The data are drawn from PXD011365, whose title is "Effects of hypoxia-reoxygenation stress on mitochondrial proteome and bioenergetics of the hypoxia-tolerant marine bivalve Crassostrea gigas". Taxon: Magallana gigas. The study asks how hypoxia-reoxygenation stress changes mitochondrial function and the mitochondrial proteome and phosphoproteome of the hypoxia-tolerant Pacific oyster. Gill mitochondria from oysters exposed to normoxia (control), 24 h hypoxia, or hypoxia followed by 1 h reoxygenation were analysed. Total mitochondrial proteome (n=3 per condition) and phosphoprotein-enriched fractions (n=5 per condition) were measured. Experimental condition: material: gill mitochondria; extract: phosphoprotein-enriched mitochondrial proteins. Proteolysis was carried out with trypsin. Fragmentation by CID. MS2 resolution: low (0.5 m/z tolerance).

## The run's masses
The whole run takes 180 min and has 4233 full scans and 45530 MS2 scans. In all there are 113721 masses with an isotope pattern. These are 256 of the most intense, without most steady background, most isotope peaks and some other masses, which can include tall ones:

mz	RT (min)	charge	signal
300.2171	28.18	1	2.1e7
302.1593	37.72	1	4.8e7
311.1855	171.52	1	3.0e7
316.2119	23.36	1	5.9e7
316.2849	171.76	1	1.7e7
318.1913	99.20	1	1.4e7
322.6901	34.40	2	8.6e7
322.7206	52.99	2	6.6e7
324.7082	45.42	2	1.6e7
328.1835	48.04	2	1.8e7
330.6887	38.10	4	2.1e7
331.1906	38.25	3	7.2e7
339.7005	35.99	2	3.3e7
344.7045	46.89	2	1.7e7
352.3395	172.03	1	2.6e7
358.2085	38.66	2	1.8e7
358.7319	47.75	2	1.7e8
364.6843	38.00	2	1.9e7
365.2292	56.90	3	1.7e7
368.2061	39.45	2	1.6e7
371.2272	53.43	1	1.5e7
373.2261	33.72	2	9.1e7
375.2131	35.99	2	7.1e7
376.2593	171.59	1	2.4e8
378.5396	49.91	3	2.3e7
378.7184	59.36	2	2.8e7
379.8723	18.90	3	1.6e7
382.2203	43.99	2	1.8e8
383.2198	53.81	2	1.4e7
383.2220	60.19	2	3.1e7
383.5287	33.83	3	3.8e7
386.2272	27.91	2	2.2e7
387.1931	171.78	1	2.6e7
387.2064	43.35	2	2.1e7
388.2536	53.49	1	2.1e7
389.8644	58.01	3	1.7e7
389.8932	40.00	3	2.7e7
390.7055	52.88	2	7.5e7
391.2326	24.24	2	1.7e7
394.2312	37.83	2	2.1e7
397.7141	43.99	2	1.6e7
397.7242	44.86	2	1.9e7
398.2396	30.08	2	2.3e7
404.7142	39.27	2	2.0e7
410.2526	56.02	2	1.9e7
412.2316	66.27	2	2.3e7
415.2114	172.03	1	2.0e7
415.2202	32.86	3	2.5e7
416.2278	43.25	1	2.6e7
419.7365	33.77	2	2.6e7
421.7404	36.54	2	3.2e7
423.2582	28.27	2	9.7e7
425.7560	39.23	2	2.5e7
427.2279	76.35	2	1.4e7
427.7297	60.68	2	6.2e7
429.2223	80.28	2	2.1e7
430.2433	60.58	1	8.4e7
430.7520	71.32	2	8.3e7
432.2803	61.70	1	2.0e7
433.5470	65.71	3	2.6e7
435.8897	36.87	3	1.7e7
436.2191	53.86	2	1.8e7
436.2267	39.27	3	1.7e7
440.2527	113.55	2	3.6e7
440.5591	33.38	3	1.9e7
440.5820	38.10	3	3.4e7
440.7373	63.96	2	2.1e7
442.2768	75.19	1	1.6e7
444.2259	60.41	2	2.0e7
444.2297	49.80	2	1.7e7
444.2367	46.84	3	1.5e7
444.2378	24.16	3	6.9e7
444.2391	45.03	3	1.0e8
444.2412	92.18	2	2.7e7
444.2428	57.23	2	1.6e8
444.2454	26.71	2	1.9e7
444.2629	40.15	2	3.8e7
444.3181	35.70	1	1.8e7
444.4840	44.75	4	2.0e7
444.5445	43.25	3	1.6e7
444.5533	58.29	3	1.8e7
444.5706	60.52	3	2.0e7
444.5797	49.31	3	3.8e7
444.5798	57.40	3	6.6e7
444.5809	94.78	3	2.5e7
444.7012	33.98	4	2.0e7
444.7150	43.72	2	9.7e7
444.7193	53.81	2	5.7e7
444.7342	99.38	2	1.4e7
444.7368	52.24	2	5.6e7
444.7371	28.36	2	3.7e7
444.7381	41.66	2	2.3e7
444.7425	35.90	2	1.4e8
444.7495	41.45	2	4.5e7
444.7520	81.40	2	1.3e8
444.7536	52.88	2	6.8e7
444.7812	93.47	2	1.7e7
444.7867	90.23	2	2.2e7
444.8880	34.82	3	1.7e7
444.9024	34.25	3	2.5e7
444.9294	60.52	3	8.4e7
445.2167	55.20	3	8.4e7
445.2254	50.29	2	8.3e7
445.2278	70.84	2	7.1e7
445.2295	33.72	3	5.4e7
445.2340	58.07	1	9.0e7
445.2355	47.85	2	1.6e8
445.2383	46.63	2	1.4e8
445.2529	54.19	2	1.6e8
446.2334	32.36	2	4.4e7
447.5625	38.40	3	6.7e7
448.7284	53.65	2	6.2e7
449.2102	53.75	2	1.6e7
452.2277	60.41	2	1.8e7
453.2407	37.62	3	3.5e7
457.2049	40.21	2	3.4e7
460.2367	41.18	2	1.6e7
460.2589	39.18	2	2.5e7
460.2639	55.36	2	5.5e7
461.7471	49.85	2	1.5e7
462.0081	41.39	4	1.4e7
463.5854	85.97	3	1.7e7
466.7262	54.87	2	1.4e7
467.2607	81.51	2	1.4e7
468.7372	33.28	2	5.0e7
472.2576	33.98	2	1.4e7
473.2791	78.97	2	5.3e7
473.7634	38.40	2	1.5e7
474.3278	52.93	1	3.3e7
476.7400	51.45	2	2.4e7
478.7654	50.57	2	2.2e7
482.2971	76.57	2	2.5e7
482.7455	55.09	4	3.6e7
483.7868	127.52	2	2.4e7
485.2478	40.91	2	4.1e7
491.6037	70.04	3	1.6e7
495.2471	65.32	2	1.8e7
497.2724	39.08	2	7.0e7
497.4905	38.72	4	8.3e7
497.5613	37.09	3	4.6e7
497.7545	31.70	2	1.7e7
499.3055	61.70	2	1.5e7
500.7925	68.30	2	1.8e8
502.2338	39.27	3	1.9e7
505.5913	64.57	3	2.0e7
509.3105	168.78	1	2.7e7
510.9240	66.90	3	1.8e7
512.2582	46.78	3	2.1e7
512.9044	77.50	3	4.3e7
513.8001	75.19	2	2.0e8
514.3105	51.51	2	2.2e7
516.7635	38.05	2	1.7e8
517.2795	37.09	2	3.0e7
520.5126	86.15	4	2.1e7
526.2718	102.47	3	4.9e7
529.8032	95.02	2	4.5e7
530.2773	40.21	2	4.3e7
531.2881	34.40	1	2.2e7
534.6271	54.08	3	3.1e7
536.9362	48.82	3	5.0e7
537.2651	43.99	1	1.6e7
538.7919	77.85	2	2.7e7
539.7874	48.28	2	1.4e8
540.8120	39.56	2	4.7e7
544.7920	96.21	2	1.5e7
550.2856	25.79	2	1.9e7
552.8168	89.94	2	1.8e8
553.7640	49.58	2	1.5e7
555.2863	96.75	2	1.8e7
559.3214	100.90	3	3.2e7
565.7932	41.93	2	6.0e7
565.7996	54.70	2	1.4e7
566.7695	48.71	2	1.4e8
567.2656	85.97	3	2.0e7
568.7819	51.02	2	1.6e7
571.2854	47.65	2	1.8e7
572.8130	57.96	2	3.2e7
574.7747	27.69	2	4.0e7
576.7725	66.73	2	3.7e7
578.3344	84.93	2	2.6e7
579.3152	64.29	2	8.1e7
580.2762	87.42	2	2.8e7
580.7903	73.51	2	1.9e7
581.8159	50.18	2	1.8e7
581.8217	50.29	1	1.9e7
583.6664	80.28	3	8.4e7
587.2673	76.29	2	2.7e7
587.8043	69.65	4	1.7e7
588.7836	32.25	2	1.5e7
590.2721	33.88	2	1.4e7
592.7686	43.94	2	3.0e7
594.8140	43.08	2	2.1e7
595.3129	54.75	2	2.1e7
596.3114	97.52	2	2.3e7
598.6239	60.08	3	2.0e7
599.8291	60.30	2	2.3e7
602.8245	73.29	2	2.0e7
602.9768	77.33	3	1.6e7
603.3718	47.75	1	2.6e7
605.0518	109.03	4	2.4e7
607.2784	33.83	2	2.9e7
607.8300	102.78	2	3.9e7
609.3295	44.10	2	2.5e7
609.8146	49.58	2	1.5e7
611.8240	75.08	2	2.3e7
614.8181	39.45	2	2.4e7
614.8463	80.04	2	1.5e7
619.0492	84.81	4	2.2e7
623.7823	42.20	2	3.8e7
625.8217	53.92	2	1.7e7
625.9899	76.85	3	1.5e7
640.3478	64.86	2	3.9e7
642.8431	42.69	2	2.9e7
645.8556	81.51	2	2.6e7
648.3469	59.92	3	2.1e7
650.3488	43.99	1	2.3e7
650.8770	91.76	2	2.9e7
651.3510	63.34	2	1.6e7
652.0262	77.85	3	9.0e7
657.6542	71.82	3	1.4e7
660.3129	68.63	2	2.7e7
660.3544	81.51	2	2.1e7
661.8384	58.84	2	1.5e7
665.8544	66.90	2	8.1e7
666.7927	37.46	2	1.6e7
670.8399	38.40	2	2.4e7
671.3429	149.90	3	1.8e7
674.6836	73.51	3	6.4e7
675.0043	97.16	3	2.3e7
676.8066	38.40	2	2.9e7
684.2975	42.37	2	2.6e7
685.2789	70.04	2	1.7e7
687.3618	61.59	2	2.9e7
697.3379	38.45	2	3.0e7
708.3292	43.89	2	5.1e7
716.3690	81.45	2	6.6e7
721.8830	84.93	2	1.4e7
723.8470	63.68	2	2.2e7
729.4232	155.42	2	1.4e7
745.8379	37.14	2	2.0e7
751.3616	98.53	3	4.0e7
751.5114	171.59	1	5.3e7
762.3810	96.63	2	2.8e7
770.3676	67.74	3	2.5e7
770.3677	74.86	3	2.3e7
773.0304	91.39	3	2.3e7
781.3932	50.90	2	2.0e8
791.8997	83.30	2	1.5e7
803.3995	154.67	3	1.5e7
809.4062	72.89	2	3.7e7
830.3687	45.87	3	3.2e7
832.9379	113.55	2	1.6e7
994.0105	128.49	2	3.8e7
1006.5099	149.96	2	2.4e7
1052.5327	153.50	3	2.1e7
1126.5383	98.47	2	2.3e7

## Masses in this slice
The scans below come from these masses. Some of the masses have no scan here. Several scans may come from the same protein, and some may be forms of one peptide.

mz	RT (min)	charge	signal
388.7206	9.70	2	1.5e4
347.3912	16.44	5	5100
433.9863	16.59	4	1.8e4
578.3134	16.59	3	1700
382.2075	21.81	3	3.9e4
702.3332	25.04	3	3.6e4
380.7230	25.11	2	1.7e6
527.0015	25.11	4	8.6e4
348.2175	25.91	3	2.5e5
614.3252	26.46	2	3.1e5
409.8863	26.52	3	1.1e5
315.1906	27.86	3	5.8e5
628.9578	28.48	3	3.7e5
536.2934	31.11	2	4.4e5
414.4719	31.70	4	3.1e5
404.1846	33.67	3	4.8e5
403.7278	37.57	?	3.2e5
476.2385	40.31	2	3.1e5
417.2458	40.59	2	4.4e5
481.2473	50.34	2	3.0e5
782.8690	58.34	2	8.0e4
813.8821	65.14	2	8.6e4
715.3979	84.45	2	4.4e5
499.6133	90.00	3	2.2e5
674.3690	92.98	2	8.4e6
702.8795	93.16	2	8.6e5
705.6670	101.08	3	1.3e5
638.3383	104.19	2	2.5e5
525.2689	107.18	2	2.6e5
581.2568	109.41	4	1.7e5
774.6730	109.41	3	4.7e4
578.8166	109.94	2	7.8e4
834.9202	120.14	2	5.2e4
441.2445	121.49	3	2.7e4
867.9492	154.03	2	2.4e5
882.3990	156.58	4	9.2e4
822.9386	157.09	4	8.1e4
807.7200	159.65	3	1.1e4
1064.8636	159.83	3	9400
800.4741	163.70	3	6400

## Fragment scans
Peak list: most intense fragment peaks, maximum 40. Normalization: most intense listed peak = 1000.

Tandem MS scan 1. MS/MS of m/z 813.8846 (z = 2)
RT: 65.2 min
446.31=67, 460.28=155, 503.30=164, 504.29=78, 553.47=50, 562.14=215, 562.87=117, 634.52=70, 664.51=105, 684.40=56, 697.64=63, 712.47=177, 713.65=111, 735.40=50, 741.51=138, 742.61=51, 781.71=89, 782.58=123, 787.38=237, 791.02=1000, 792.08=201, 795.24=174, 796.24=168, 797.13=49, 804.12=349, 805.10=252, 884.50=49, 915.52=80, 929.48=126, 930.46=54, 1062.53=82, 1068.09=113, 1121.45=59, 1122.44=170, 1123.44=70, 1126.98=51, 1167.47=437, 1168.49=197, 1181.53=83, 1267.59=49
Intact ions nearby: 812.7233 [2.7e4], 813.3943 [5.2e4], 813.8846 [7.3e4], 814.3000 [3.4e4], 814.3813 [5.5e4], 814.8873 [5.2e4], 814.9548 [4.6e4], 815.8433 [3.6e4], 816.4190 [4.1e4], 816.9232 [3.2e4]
Interpreted peaks:
- 562.14: y5
- 1167.47: y10
- 697.64: y12(2+) +KV
- 460.28: b4
- 1168.49: y10 13C
Best hit: MTKVPFMTENDSAR - 0.90

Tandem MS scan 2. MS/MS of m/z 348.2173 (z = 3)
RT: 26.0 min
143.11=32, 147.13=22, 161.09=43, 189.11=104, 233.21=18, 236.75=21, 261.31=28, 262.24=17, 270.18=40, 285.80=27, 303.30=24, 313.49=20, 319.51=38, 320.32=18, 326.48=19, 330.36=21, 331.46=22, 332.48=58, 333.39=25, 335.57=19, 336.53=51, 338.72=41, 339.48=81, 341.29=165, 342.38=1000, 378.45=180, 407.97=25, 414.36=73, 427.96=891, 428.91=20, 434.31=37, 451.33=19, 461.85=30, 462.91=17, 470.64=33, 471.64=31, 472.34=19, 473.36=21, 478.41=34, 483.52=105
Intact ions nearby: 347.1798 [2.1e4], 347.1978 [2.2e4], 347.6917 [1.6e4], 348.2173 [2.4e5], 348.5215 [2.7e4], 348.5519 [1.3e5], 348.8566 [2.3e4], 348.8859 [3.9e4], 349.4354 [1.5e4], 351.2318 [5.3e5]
Interpreted peaks:
- 303.30: y3 +AGR
- 473.36: y5 +LG
- 427.96: y9-H2O(2+)
Best hit: LGGKTLLGAGR - 0.65

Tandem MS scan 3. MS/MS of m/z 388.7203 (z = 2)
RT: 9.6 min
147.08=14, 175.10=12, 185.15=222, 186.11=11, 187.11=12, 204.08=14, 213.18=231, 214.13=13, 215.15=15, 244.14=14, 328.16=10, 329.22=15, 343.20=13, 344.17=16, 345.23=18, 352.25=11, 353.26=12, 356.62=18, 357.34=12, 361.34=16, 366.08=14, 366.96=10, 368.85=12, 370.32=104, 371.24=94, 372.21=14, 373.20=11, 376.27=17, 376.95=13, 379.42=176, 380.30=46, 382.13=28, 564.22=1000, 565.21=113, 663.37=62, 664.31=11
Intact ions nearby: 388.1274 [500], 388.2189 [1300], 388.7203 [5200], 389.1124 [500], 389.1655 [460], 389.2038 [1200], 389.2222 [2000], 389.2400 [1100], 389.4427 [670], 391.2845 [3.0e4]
Interpreted peaks:
- 564.22: y5
- 663.37: y6 +V
- 213.18: b2 +IV
- 185.15: a2
- 379.42: p-H2O(2+)
- 565.21: y5 13C
- 664.31: y6 13C
Best hit: IVGNM(+15.99)VK - 0.85

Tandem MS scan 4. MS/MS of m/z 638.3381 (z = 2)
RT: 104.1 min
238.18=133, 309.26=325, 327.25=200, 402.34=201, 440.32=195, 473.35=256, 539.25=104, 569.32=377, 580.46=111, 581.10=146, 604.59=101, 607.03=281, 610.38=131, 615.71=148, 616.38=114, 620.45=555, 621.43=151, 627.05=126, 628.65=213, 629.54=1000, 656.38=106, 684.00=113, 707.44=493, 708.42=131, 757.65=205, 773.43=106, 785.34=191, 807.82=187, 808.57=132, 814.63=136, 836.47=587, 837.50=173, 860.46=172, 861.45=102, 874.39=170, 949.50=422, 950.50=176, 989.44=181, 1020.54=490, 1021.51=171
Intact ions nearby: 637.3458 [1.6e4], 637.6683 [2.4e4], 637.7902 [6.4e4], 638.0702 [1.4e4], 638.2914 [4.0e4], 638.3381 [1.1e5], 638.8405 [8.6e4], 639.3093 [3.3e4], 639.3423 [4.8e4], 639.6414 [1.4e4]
Interpreted peaks:
- 402.34: y3 +NLR
- 473.35: y4 +A
- 620.45: y5 +F
- 707.44: y6 +S
- 836.47: y7 +E
- 949.50: y8 +L
- 1020.54: y9 +A
- 327.25: b3 +(+57.02)-PTA
- 440.32: b4 +L
- 569.32: b5 +E
- 656.38: b6 +S
- 874.39: b8 +FA
- 238.18: b2-H2O
- 309.26: b3-H2O
- 785.34: b7-H2O
- 629.54: p-H2O(2+)
- 621.43: y5 13C
- 708.42: y6 13C
- 837.50: y7 13C
- 950.50: y8 13C
- 1021.51: y9 13C
Best hit: (+57.02)-PTALESFANLR - 0.70

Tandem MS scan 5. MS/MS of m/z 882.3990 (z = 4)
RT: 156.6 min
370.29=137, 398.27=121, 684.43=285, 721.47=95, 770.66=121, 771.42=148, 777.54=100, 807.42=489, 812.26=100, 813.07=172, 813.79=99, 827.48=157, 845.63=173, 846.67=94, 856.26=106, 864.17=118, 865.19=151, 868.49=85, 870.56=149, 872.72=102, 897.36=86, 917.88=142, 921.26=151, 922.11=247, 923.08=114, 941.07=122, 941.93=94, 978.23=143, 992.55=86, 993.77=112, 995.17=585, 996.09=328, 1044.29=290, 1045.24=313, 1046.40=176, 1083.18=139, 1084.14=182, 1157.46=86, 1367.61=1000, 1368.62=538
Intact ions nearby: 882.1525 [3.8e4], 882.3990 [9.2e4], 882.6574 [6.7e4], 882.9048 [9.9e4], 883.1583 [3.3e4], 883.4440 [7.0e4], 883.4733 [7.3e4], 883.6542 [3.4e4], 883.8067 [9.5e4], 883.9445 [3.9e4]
Interpreted peaks:
- 827.48: y15(2+)
- 921.26: y17(2+) +GM
- 995.17: y18(2+) +F
- 812.26: y22(3+)
- 777.54: b7
- 992.55: b9 +SQ
- 993.77: b18(2+)
Best hit: FMLGEQASQTDC(+57.02)AVFGMLSQIHWHSFGGAGEK - 0.90

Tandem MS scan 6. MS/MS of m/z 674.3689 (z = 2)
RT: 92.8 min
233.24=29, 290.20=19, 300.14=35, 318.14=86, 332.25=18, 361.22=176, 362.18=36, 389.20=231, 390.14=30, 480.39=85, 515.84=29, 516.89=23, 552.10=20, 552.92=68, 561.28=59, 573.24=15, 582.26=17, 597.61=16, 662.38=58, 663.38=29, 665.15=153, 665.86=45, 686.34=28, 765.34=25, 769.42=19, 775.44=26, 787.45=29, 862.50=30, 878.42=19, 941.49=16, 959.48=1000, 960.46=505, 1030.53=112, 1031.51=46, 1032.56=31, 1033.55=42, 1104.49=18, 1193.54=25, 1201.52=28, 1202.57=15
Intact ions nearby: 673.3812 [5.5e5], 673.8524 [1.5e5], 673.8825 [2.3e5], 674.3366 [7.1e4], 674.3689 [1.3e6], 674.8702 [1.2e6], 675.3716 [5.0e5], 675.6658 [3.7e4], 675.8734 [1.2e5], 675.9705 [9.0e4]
Interpreted peaks:
- 561.28: y5
- 662.38: y6 +T
- 775.44: y7 +I
- 862.50: y8 +S
- 959.48: y9 +P
- 480.39: y9(2+)
- 1030.53: y10 +A
- 515.84: y10(2+)
- 1193.54: y11 +Y
- 318.14: b3 +GPY
- 389.20: b4 +A
- 573.24: b6 +PS
- 686.34: b7 +I
- 787.45: b8 +T
- 1031.51: b10 +PF
- 1201.52: b12 +AV
- 941.49: y9-H2O
- 769.42: b8-H2O
- 290.20: a3
- 361.22: a4
- 665.15: p-H2O(2+)
- 390.14: b4 13C
- 663.38: y6 13C
- 960.46: y9 13C
- 1032.56: b10 13C
- 1202.57: b12 13C
Best hit: GPYAPSITPFAVK - 0.50; alternatively GPYAPSLTPFAVK - 0.50
The sequence fits with Ile and with Leu.

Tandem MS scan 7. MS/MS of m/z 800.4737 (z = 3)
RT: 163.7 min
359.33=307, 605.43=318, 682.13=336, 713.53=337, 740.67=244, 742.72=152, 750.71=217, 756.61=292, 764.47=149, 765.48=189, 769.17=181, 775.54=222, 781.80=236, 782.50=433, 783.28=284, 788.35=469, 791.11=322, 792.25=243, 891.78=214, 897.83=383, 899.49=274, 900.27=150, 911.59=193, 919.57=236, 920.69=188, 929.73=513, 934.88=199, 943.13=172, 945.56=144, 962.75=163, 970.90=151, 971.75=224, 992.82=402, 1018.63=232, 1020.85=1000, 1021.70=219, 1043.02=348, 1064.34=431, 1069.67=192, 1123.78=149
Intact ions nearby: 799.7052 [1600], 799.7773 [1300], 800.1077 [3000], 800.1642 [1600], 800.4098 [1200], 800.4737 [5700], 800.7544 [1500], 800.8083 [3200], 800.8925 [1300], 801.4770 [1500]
Interpreted peaks:
- 359.33: y3 +SPR
- 605.43: y5 +FV
- 775.54: y7 +GI
- 919.57: y9 +GS
- 1018.63: y10 +V
- 929.73: y19(2+)
- 1043.02: y21(2+) +LN
- 911.59: b9
- 1123.78: b11 +IV
- 740.67: b15(2+)
- 769.17: b16(2+) +G
- 897.83: b19(2+) +SGI
- 1020.85: b21(2+) +FV
- 1064.34: b22(2+) +S
- 682.13: b14-H2O(2+)
Best hit: ISLLNGITVIVGSIVGSGIFVSPR isolated at M+1 - 0.90

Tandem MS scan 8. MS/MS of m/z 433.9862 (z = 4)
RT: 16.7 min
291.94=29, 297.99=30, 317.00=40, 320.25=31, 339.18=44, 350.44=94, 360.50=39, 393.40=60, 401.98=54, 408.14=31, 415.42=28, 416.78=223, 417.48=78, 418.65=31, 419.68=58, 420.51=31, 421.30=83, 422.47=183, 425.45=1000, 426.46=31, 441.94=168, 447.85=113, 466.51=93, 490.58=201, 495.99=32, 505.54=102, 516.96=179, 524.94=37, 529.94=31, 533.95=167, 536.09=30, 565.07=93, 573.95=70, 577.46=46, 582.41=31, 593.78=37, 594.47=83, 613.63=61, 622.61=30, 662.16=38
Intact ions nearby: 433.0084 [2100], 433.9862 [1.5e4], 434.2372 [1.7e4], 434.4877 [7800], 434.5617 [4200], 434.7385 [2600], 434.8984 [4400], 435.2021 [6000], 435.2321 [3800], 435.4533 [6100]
Interpreted peaks:
- 582.41: y5
- 416.78: y7(2+) +IH
- 466.51: y8(2+) +V
- 516.96: y9(2+) +T
- 573.95: y10(2+) +N
- 447.85: y12(3+) +PP
Best hit: KTYPPNTVIHHNVGR - 0.99

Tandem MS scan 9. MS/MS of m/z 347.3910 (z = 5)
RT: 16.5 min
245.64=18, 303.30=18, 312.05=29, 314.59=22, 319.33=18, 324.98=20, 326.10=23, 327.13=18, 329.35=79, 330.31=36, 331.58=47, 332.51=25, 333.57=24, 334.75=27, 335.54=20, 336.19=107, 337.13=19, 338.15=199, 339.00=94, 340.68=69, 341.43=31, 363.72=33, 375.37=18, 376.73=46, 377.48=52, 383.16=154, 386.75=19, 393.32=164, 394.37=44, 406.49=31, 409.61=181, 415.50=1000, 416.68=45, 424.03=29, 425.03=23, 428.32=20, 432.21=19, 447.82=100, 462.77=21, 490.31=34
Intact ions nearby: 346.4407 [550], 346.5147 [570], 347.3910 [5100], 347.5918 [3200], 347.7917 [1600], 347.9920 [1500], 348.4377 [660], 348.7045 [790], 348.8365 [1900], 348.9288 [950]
Interpreted peaks:
- 383.16: y10(3+)
- 415.50: y11(3+) +P
- 447.82: y12(3+) +P
- 393.32: b3 +KTY
- 490.31: b4 +P
- 394.37: b3 13C
Best hit: KTYPPNTVIHHNVGR - 0.70

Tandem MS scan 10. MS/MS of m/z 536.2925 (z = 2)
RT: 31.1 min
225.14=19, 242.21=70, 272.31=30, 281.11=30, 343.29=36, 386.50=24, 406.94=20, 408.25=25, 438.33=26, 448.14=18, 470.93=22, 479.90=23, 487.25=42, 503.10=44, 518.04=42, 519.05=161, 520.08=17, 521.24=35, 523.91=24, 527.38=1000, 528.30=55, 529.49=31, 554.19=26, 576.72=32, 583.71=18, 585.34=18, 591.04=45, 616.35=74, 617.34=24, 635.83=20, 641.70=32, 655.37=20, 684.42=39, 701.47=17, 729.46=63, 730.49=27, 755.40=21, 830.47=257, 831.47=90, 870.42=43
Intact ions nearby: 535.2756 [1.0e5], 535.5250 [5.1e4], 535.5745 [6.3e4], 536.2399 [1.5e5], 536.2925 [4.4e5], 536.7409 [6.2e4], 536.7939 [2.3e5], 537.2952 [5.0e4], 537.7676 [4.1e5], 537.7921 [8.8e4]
Interpreted peaks:
- 272.31: y2 +PR
- 487.25: y4 +TN
- 616.35: y5 +E
- 729.46: y6 +I
- 830.47: y7 +T
- 479.90: y8(2+) +Q
- 242.21: b2 +LQ
- 343.29: b3 +T
- 585.34: b5 +IE
- 225.14: b2-NH3
- 438.33: b4-H2O
- 527.38: p-H2O(2+)
- 617.34: y5 13C
- 730.49: y6 13C
- 831.47: y7 13C
Best hit: LQTIETNPR - 0.99

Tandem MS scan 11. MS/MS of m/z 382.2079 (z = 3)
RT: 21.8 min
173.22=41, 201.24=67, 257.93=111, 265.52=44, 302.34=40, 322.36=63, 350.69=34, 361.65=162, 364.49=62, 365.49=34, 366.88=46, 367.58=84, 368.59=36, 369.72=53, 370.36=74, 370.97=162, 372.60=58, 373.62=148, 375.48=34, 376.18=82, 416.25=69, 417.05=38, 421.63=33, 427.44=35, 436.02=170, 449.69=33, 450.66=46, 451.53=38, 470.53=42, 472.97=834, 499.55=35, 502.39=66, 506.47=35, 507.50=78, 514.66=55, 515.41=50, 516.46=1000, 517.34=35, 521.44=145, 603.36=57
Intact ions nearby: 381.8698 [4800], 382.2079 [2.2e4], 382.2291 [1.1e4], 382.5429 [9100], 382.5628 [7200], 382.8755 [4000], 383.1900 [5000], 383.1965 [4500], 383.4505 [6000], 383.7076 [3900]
Interpreted peaks:
- 322.36: y6(2+)
- 436.02: y8(2+) or b8(2+)
- 376.18: p-H2O(3+)
Best hit: NC(+57.02)VQLLAAQK - 0.30

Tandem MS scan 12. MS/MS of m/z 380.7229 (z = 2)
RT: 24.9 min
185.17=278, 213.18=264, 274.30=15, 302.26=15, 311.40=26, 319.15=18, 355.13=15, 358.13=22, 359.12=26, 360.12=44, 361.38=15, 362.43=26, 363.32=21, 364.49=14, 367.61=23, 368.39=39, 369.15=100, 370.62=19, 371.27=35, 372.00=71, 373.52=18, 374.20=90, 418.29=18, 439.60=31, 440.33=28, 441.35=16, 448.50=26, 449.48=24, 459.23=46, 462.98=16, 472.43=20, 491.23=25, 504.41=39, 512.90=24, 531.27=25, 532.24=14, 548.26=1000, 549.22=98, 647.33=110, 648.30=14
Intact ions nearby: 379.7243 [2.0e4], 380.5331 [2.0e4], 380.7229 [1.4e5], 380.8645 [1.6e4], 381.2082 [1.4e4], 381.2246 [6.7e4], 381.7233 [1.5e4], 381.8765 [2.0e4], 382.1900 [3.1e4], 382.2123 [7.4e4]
Compared with scan 3, this peptide measures about 15.99 Da lighter. The peaks in common include that scan's b2. Moved by the same mass: that scan's y5 to 548.26, y6 to 647.33.
Interpreted peaks:
- 491.23: y4
- 548.26: y5 +G
- 647.33: y6 +V
- 213.18: b2 +IV
- 359.12: y3-H2O
- 360.12: y3-NH3
- 531.27: y5-NH3
- 185.17: a2
- 549.22: y5 13C
- 648.30: y6 13C
Best hit: IVGNMVK - 0.90

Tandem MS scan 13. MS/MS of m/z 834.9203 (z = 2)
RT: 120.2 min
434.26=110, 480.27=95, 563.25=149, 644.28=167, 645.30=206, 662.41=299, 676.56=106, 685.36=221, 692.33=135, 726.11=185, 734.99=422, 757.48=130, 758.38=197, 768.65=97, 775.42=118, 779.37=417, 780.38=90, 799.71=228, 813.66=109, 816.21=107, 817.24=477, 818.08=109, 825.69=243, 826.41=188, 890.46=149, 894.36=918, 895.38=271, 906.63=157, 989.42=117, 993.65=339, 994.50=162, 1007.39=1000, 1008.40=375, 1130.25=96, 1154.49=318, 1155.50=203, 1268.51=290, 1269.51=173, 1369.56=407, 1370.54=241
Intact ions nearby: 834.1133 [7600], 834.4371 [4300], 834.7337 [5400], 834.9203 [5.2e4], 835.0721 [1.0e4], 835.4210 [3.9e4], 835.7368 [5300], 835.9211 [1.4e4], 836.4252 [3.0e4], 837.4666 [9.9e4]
Interpreted peaks:
- 434.26: y4
- 563.25: y5 +E
- 692.33: y6 +E
- 779.37: y7 +S
- 894.36: y8 +D
- 1007.39: y9 +L
- 1154.49: y10 +F
- 1268.51: y11 +N
- 1369.56: y12 +T
- 685.36: y12(2+)
- 734.99: y13(2+) +V
- 662.41: b6
- 775.42: b7 +L
- 890.46: b8 +D
- 989.42: y9-H2O
- 644.28: b6-H2O
- 645.30: b6-NH3
- 758.38: b7-NH3
- 825.69: p-H2O(2+)
- 780.38: y7 13C
- 895.38: y8 13C
- 1008.40: y9 13C
- 1155.50: y10 13C
- 1269.51: y11 13C
- 1370.54: y12 13C
Best hit: SLVTNFLDSEETSVK - 0.99

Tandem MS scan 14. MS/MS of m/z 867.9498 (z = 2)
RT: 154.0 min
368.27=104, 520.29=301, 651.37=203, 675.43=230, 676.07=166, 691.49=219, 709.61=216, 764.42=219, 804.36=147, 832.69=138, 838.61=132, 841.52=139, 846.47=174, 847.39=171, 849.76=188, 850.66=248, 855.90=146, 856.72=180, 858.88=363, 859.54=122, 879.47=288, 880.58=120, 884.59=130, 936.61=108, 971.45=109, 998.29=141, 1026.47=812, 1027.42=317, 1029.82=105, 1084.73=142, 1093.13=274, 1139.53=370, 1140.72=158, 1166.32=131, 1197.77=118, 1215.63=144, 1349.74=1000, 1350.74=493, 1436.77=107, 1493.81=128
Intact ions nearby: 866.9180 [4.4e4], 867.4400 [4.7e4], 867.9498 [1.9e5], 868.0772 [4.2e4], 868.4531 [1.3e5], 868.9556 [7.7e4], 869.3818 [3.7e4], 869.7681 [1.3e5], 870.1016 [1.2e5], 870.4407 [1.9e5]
Interpreted peaks:
- 520.29: y4
- 651.37: y5 +M
- 764.42: y6 +L
- 879.47: y7 +D
- 1026.47: y8 +F
- 1139.53: y9 +L
- 1349.74: y11 +PL
- 675.43: y11(2+)
- 1436.77: y12 +S
- 1493.81: y13 +G
- 832.69: y15(2+) +GI
- 709.61: b8
- 971.45: b10 +FD
- 1084.73: b11 +L
- 1215.63: b12 +M
- 368.27: b5-H2O
- 691.49: b8-H2O
- 838.61: b9-H2O
- 1197.77: b12-H2O
- 858.88: p-H2O(2+)
- 880.58: y7 13C
- 1027.42: y8 13C
- 1140.72: y9 13C
- 1350.74: y11 13C
Best hit: AGIGSPLLFDLMC(+57.02)VNK - 0.99

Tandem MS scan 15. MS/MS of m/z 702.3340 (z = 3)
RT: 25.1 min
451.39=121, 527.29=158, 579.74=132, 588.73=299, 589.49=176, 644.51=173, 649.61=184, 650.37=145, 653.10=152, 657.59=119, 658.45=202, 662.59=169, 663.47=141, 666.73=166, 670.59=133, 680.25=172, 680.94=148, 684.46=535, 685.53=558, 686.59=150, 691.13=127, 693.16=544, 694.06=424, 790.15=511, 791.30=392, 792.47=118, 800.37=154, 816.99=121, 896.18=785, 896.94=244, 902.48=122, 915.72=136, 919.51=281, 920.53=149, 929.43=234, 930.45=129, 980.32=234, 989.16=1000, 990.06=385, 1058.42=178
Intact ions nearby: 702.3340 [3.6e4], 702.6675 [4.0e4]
Interpreted peaks:
- 919.51: y8
- 588.73: y10(2+) +EK
- 790.15: y14(2+)
- 896.18: y16(2+) +PD
- 989.16: y18(2+) +GE
- 527.29: b5
- 800.37: b8 +SGE
- 929.43: b9 +E
- 1058.42: b10 +E
- 915.72: b17(2+)
- 902.48: y8-NH3
- 920.53: y8 13C
- 930.45: b9 13C
Best hit: KGEPDSGEEEKQESVTVEK - 0.99

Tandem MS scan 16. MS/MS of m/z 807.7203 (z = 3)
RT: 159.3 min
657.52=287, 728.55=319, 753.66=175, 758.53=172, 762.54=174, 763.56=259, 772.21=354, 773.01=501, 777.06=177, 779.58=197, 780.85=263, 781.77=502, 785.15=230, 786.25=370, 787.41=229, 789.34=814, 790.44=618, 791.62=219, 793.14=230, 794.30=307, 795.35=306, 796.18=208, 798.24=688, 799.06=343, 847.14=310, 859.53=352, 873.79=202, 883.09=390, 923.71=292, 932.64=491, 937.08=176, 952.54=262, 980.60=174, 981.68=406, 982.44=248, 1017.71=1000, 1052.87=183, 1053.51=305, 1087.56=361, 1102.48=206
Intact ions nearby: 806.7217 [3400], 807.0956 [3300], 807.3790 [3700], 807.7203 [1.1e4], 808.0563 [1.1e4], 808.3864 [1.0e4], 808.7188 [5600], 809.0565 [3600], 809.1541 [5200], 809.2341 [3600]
Interpreted peaks:
- 657.52: y7
- 728.55: y8 +A
- 859.53: y9 +M
- 781.77: b13(2+)
- 883.09: b15(2+) +MA
- 932.64: b16(2+) +V
- 1017.71: b18(2+) +VA
- 1102.48: b20(2+) +AV
Best hit: HYPPTDEEMVDTFMAVVAAVAK - 0.90

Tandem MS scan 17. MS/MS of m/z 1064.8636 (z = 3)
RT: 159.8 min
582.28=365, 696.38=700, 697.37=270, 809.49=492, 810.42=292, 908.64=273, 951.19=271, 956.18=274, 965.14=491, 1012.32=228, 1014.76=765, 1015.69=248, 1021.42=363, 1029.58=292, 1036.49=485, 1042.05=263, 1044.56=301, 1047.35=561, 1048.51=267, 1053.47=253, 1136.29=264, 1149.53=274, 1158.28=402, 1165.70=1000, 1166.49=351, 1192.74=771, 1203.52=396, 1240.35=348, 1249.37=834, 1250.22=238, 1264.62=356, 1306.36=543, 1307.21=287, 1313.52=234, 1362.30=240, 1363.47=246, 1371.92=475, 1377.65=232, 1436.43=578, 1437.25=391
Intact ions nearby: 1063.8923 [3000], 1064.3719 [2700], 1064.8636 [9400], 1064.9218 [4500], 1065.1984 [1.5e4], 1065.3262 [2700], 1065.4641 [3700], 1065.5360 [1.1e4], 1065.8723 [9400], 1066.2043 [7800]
Interpreted peaks: none made
Best hit: no reliable match

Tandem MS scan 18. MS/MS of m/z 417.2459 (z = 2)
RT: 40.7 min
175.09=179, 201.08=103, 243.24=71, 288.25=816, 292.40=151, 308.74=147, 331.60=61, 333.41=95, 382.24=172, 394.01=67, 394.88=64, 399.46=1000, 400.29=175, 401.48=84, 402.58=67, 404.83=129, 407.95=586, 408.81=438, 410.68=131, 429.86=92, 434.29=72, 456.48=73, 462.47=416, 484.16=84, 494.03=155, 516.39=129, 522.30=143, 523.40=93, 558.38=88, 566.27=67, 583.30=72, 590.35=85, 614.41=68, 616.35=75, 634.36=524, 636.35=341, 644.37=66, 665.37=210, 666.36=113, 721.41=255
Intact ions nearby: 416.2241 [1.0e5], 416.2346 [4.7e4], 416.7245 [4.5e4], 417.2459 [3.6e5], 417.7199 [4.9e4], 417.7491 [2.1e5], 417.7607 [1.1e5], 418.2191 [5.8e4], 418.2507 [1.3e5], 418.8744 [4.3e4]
Interpreted peaks: none made
Best hit: unidentified

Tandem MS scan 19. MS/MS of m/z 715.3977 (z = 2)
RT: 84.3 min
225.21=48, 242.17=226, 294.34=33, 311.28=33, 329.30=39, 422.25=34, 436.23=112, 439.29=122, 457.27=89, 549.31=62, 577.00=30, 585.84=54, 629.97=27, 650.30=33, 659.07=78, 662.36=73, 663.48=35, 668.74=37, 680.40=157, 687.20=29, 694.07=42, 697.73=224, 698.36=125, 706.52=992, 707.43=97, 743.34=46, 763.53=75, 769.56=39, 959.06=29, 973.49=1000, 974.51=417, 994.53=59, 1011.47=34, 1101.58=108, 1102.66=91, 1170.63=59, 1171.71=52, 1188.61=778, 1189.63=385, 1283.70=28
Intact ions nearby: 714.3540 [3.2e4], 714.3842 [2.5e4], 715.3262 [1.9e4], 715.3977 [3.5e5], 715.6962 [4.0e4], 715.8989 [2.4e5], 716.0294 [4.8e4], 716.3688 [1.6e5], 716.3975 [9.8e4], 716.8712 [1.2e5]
Interpreted peaks:
- 436.23: y4
- 549.31: y5 +L
- 662.36: y6 +L
- 763.53: y7 +T
- 973.49: y9 +PL
- 1101.58: y10 +Q
- 1188.61: y11 +S
- 659.07: y12(2+) +Q
- 242.17: b2 +LQ
- 329.30: b3 +S
- 457.27: b4 +Q
- 994.53: b9
- 1283.70: b12 +SSD
- 1170.63: y11-H2O
- 585.84: y11-H2O(2+)
- 225.21: b2-NH3
- 311.28: b3-H2O
- 706.52: p-H2O(2+)
- 663.48: y6 13C
- 974.51: y9 13C
- 1102.66: y10 13C
- 1189.63: y11 13C
Best hit: LQSQPLTLLSSDK - 0.99

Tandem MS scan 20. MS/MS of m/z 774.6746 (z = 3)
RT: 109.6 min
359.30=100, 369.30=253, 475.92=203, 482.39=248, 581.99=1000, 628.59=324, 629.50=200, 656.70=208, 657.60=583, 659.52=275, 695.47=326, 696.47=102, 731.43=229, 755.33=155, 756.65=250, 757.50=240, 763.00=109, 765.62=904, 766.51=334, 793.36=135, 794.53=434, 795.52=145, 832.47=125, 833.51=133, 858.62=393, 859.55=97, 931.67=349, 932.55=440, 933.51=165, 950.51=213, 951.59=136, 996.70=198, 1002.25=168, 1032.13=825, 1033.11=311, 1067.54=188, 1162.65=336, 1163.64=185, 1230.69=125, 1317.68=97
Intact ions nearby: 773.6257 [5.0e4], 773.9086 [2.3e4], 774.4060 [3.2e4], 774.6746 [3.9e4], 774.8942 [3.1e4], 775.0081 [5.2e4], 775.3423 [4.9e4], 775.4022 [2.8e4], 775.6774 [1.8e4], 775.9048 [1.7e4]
Interpreted peaks:
- 628.59: y6
- 1317.68: y11
- 659.52: y11(2+)
- 765.62: y13(2+) +PD
- 858.62: y14(2+) +W
- 931.67: y15(2+) +F
- 996.70: y16(2+) +E
- 1032.13: y17(2+) +A
- 793.36: b6
Best hit: MKAEFWPDWDDC(+57.02)ITHGGTR - 0.90

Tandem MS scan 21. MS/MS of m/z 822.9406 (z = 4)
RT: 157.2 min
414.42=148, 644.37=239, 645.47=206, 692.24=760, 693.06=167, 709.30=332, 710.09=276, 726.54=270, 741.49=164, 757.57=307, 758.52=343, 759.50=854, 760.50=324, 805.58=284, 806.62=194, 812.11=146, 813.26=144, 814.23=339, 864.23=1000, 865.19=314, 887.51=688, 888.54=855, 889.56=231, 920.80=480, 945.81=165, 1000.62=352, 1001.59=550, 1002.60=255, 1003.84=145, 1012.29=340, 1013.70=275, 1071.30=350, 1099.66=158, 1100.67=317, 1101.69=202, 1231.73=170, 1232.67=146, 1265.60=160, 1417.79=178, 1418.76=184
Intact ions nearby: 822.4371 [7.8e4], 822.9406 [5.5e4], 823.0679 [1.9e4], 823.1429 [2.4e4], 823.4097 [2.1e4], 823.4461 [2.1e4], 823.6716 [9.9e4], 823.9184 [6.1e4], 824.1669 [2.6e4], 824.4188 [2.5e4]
Interpreted peaks: none made
Best hit: no reliable match

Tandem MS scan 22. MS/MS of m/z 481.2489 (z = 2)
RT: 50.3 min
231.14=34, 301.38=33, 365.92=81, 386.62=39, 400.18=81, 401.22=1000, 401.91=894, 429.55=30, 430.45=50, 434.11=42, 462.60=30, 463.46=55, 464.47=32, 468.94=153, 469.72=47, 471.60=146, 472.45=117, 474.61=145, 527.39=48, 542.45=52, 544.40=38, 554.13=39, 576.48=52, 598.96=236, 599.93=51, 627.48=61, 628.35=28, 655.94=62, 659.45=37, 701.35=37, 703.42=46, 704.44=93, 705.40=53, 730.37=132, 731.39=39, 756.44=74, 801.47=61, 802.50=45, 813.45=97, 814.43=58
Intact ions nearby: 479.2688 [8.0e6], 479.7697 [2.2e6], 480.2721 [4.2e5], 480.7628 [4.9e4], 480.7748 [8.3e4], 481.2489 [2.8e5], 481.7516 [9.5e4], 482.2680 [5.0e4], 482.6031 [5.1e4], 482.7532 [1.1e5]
Interpreted peaks: none made
Best hit: unknown

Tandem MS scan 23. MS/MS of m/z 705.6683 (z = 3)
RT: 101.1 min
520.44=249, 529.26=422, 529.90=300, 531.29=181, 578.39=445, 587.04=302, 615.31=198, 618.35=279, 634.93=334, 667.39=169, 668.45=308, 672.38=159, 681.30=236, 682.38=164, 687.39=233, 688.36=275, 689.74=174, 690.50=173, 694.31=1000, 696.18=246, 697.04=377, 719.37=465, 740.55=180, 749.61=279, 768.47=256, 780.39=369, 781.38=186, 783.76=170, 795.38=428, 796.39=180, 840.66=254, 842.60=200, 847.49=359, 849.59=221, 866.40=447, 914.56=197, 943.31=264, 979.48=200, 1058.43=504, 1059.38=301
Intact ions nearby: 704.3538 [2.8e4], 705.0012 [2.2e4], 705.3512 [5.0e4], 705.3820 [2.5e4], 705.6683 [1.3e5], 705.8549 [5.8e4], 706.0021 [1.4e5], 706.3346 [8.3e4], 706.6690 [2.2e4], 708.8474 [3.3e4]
Interpreted peaks:
- 531.29: y4
- 618.35: y5 +S
- 719.37: y6 +T
- 847.49: y7 +Q
- 529.26: y9(2+) +PI
- 587.04: y10(2+) +D
- 668.45: y11(2+) +Y
- 681.30: b5
- 780.39: b6 +V
- 943.31: b7 +Y
- 1058.43: b8 +D
- 578.39: b9(2+) +P
- 634.93: b10(2+) +I
- 749.61: b12(2+) +QT
- 849.59: b14(2+) +SL
- 740.55: b12-H2O(2+)
- 840.66: b14-H2O(2+)
- 781.38: b6 13C
- 1059.38: b8 13C
Best hit: HNENWVYDPIQTSLENR - 0.99

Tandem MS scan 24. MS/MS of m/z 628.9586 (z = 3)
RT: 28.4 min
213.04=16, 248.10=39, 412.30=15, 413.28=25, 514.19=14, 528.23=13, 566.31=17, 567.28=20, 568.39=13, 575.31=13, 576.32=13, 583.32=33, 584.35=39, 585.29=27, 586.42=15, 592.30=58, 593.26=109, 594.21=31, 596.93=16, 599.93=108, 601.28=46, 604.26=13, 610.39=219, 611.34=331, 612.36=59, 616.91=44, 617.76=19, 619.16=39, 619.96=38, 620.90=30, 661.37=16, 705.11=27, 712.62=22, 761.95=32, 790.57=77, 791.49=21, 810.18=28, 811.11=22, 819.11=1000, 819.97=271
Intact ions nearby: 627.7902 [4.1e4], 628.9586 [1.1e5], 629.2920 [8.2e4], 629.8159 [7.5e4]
Interpreted peaks: none made
Best hit: no confident match

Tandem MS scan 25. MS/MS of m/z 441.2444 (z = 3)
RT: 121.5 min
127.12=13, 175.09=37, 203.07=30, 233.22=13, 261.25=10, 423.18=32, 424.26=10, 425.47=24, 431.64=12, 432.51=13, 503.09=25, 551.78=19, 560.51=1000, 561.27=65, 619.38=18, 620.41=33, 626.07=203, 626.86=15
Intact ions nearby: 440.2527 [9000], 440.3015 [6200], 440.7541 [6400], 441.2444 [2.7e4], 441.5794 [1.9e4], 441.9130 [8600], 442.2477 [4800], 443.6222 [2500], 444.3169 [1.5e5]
Interpreted peaks:
- 503.09: y8(2+)
- 560.51: y9(2+) +D
- 626.07: y10(2+) +M
- 203.07: b2 +AM
- 175.09: a2
Best hit: AMDDLIQFLKK - 0.90

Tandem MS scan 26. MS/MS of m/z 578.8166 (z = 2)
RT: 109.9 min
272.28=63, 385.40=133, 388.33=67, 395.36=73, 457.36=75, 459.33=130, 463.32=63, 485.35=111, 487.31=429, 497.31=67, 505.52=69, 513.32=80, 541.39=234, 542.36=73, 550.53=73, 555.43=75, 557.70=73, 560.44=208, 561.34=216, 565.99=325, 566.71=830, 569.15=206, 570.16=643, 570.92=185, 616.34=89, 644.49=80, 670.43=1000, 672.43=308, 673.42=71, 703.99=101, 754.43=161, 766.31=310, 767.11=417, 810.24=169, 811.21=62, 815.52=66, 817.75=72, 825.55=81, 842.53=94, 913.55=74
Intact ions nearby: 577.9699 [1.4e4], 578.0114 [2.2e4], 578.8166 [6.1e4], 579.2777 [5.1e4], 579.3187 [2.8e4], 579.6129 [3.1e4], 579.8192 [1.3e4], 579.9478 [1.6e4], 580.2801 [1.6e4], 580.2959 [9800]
Interpreted peaks:
- 272.28: y2 +PR
- 385.40: y3 +L
- 541.39: y5 +GV
- 672.43: y6 +M
- 842.53: y8 +GL
- 913.55: y9 +A
- 485.35: b5
- 616.34: b6 +M
- 825.55: y8-NH3
- 754.43: b8-H2O
- 570.16: p-H2O(2+)
- 542.36: y5 13C
Best hit: WGAGLMGVLPR - 0.99

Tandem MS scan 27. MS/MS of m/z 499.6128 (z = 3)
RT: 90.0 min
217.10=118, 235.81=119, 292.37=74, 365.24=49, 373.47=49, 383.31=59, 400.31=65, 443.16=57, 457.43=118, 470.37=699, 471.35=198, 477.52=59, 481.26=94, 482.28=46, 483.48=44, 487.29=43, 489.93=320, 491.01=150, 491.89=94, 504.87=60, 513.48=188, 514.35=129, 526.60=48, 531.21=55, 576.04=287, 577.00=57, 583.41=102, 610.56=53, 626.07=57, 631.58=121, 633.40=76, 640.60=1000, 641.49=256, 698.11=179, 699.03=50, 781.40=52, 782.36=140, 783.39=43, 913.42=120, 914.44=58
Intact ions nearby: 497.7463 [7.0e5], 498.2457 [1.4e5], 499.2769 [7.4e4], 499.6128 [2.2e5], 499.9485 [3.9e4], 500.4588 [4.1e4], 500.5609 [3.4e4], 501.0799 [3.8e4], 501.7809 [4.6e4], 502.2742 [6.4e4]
Interpreted peaks: none made
Best hit: no reliable match

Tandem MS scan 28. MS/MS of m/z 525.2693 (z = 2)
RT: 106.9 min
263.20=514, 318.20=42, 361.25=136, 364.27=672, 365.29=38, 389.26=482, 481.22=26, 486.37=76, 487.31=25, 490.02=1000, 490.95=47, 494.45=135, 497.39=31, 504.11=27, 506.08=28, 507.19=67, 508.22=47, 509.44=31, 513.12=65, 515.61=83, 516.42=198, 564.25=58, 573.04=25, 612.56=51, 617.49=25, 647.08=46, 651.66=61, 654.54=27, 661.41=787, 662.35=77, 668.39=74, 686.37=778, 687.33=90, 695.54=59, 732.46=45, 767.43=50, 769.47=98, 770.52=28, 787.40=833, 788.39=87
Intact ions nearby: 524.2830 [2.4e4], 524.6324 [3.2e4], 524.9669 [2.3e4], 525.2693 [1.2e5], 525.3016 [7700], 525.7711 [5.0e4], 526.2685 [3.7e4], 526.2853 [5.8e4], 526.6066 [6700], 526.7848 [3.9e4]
Interpreted peaks:
- 263.20: y2 +PF
- 364.27: y3 +T
- 564.25: y5 +SI
- 661.41: y6 +P
- 732.46: y7 +A
- 318.20: b3 +GPY
- 389.26: b4 +A
- 486.37: b5 +P
- 686.37: b7 +SI
- 787.40: b8 +T
- 668.39: b7-H2O
- 769.47: b8-H2O
- 361.25: a4
- 516.42: p-H2O(2+)
- 365.29: y3 13C
- 487.31: b5 13C
- 662.35: y6 13C
- 687.33: b7 13C
- 770.52: b8-H2O 13C
- 788.39: b8 13C
Best hit: GPYAPSITPF - 0.50; alternatively GPYAPSLTPF - 0.50
The sequence fits with Ile and with Leu.

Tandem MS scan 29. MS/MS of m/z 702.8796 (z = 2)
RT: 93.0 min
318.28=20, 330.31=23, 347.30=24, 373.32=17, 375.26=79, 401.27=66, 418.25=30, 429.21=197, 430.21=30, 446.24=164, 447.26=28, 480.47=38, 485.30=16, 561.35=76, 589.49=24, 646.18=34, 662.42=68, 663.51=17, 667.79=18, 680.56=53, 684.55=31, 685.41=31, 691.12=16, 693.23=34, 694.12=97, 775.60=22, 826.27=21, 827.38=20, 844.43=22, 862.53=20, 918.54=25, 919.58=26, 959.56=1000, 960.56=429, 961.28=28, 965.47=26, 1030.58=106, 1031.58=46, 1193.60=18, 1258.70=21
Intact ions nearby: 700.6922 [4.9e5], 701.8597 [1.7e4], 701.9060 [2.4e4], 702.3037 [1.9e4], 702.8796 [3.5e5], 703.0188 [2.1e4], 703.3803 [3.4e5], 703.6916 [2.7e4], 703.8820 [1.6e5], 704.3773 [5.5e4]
Interpreted peaks:
- 561.35: y5
- 662.42: y6 +T
- 775.60: y7 +I
- 862.53: y8 +S
- 959.56: y9 +P
- 480.47: y9(2+)
- 1030.58: y10 +A
- 375.26: b3 +(+57.02)-GPY
- 446.24: b4 +A
- 844.43: b8
- 1258.70: b12
- 429.21: b4-NH3
- 347.30: a3
- 418.25: a4
- 694.12: p-H2O(2+)
- 430.21: b4-NH3 13C
- 663.51: y6 13C
- 960.56: y9 13C
- 1031.58: y10 13C
Best hit: (+57.02)-GPYAPSITPFAVK - 0.45; alternatively (+57.02)-GPYAPSLTPFAVK - 0.45
The sequence fits with Ile and with Leu.

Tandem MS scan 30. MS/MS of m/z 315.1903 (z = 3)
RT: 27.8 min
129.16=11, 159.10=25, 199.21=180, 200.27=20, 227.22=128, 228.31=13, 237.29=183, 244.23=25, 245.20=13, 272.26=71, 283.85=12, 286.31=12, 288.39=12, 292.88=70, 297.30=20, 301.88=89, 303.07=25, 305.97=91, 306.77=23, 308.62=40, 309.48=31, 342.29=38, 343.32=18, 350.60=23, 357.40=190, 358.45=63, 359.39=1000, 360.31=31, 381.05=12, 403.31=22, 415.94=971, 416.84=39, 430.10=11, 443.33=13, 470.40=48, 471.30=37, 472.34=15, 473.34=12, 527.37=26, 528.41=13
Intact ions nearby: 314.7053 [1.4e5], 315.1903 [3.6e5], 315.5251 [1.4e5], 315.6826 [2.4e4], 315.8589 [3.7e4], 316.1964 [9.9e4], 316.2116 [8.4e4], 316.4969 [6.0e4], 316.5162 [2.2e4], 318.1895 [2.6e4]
Interpreted peaks:
- 237.29: y4(2+)
- 301.88: y5(2+) +E
- 359.39: y6(2+) +D
- 415.94: y7(2+) +I
- 227.22: b2 +II
- 342.29: b3 +D
- 199.21: a2
Best hit: IIDEGKLR - 0.99

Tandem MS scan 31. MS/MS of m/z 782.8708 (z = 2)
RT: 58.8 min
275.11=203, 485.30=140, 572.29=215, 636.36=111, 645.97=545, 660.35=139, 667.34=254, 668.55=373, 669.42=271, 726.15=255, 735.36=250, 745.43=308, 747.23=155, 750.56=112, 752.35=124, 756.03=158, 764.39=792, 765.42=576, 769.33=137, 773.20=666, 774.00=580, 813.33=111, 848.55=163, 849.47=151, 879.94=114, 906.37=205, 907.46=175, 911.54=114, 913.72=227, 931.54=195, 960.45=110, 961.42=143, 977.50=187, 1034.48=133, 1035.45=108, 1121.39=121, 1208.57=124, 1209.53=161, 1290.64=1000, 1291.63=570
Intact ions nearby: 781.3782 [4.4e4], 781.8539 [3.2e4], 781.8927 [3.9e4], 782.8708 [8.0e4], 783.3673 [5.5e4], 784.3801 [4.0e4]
Interpreted peaks:
- 485.30: y5
- 572.29: y6 +S
- 735.36: y7 +Y
- 848.55: y8 +I
- 977.50: y9 +E
- 1290.64: y12 +PSE
- 645.97: y12(2+)
- 726.15: y13(2+) +C(+57.02)
- 275.11: b2 +NC(+57.02)
- 960.45: y9-NH3
- 813.33: b7-NH3
- 1291.63: y12 13C
Best hit: NC(+57.02)PSEEIYSPAAVK - 0.99

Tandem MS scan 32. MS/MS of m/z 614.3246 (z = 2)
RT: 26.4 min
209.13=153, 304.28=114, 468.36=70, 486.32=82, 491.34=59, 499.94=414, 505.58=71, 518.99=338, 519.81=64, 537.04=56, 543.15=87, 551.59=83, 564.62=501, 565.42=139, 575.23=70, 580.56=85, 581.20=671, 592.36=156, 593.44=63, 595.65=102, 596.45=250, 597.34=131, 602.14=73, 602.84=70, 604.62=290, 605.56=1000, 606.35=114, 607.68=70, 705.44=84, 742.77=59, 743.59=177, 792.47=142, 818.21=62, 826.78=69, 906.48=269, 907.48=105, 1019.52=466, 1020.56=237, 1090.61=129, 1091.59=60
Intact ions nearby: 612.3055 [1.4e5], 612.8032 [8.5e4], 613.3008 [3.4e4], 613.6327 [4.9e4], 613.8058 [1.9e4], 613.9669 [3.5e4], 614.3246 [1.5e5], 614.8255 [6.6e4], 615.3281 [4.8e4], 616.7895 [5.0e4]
Interpreted peaks:
- 491.34: y5
- 592.36: y6 +T
- 705.44: y7 +L
- 792.47: y8 +S
- 906.48: y9 +N
- 1019.52: y10 +L
- 1090.61: y11 +A
- 209.13: b2 +HA
- 575.23: y6-NH3
- 537.04: y11-H2O(2+)
- 304.28: b3-H2O
- 605.56: p-H2O(2+)
- 593.44: y6 13C
- 907.48: y9 13C
- 1020.56: y10 13C
- 1091.59: y11 13C
Best hit: HALNSLTSSAAR - 0.99

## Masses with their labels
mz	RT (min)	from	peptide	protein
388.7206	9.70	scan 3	IVGNM(+15.99)VK	Failed axon connections-like protein (K1Q2C5)
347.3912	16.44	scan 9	KTYPPNTVIHHNVGR (uncertain)	Failed axon connections-like protein (K1Q2C5), if the peptide is right
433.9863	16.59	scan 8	KTYPPNTVIHHNVGR	Failed axon connections-like protein (K1Q2C5)
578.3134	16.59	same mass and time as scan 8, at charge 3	KTYPPNTVIHHNVGR	Failed axon connections-like protein (K1Q2C5)
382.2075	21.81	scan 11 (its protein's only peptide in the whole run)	NC(+57.02)VQLLAAQK (only a guess)	Exosome complex component RRP4 (A0A8W8KZY8), if the peptide is right (rests on one peptide)
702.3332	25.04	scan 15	KGEPDSGEEEKQESVTVEK	Uncharacterized protein (A0A8W8N1S0)
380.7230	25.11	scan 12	IVGNMVK	Failed axon connections-like protein (K1Q2C5)
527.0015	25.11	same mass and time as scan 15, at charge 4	KGEPDSGEEEKQESVTVEK	Uncharacterized protein (A0A8W8N1S0)
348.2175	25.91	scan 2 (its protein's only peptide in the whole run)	LGGKTLLGAGR (uncertain)	Uncharacterized protein (K1PRZ5), if the peptide is right (rests on one peptide)
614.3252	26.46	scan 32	HALNSLTSSAAR	Arf-GAP domain-containing protein (A0A8W8KC85)
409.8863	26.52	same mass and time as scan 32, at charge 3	HALNSLTSSAAR	Arf-GAP domain-containing protein (A0A8W8KC85)
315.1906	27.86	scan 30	IIDEGKLR	Novel STAND NTPase 3 domain-containing protein (K1QTJ2)
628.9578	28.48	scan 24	no label	-
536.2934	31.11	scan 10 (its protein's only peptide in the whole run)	LQTIETNPR	Redox-regulatory protein FAM213A (A0A8W8LKX3) (rests on one peptide)
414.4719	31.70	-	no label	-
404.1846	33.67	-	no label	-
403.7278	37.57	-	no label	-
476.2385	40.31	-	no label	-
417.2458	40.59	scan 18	no label	-
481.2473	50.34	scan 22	no label	-
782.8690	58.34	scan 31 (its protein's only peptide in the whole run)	NC(+57.02)PSEEIYSPAAVK	Uncharacterized protein (K1PU47) (rests on one peptide)
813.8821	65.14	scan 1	MTKVPFMTENDSAR	Failed axon connections-like protein (K1Q2C5)
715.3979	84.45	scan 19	LQSQPLTLLSSDK	UspA domain-containing protein (A0A8W8HMW1)
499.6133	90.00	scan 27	no label	-
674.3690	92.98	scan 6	GPYAPSITPFAVK (I or L uncertain)	Failed axon connections-like protein (K1Q2C5)
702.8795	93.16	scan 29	(+57.02)-GPYAPSITPFAVK (I or L uncertain)	Failed axon connections-like protein (K1Q2C5)
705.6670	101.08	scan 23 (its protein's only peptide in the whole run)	HNENWVYDPIQTSLENR	Lipoxygenase domain-containing protein (A0A8W8JC54) (rests on one peptide)
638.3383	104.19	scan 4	(+57.02)-PTALESFANLR (uncertain)	NADH dehydrogenase [ubiquinone] 1 alpha subcomplex subunit 12 (K1QUC2), if the peptide is right
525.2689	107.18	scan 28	GPYAPSITPF (I or L uncertain)	Failed axon connections-like protein (K1Q2C5)
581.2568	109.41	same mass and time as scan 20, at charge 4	MKAEFWPDWDDC(+57.02)ITHGGTR	Failed axon connections-like protein (K1Q2C5)
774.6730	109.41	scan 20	MKAEFWPDWDDC(+57.02)ITHGGTR	Failed axon connections-like protein (K1Q2C5)
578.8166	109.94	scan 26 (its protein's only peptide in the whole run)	WGAGLMGVLPR	ADP-ribosylhydrolase ARH1 (K1R8Q8) (rests on one peptide)
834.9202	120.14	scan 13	SLVTNFLDSEETSVK	UspA domain-containing protein (A0A8W8HMW1)
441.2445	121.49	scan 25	AMDDLIQFLKK	Alpha/beta hydrolase fold-3 domain-containing protein (A0A8W8K6I7)
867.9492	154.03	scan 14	AGIGSPLLFDLMC(+57.02)VNK	Novel STAND NTPase 3 domain-containing protein (K1QTJ2)
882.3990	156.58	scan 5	FMLGEQASQTDC(+57.02)AVFGMLSQIHWHSFGGAGEK	Failed axon connections-like protein (K1Q2C5)
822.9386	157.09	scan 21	no label	-
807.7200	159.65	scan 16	HYPPTDEEMVDTFMAVVAAVAK	Large ribosomal subunit protein mL44 (K1R8V6)
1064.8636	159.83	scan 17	no label	-
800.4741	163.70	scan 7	ISLLNGITVIVGSIVGSGIFVSPR isolated at M+1	Large neutral amino acids transporter small subunit 2 (K1RCM5)

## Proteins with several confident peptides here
- Scans 1, 3, 5, 6, 8, 12, 20, 28 and 29: 7 peptides of Failed axon connections-like protein (CGI_10004518, K1Q2C5, Magallana gigas). These scans cover residues 41-68, 75-88, 179-185, 221-252 and 267-285 of its 289 residues. Scan 9 may belong here too.
- Scans 13 and 19: 2 peptides of UspA domain-containing protein (A0A8W8HMW1, Magallana gigas). These scans cover residues 46-73 of its 150 residues.
- Scans 14 and 30: 2 peptides of Novel STAND NTPase 3 domain-containing protein (CGI_10026128, K1QTJ2, Magallana gigas). These scans cover residues 215-222 and 318-333 of its 538 residues.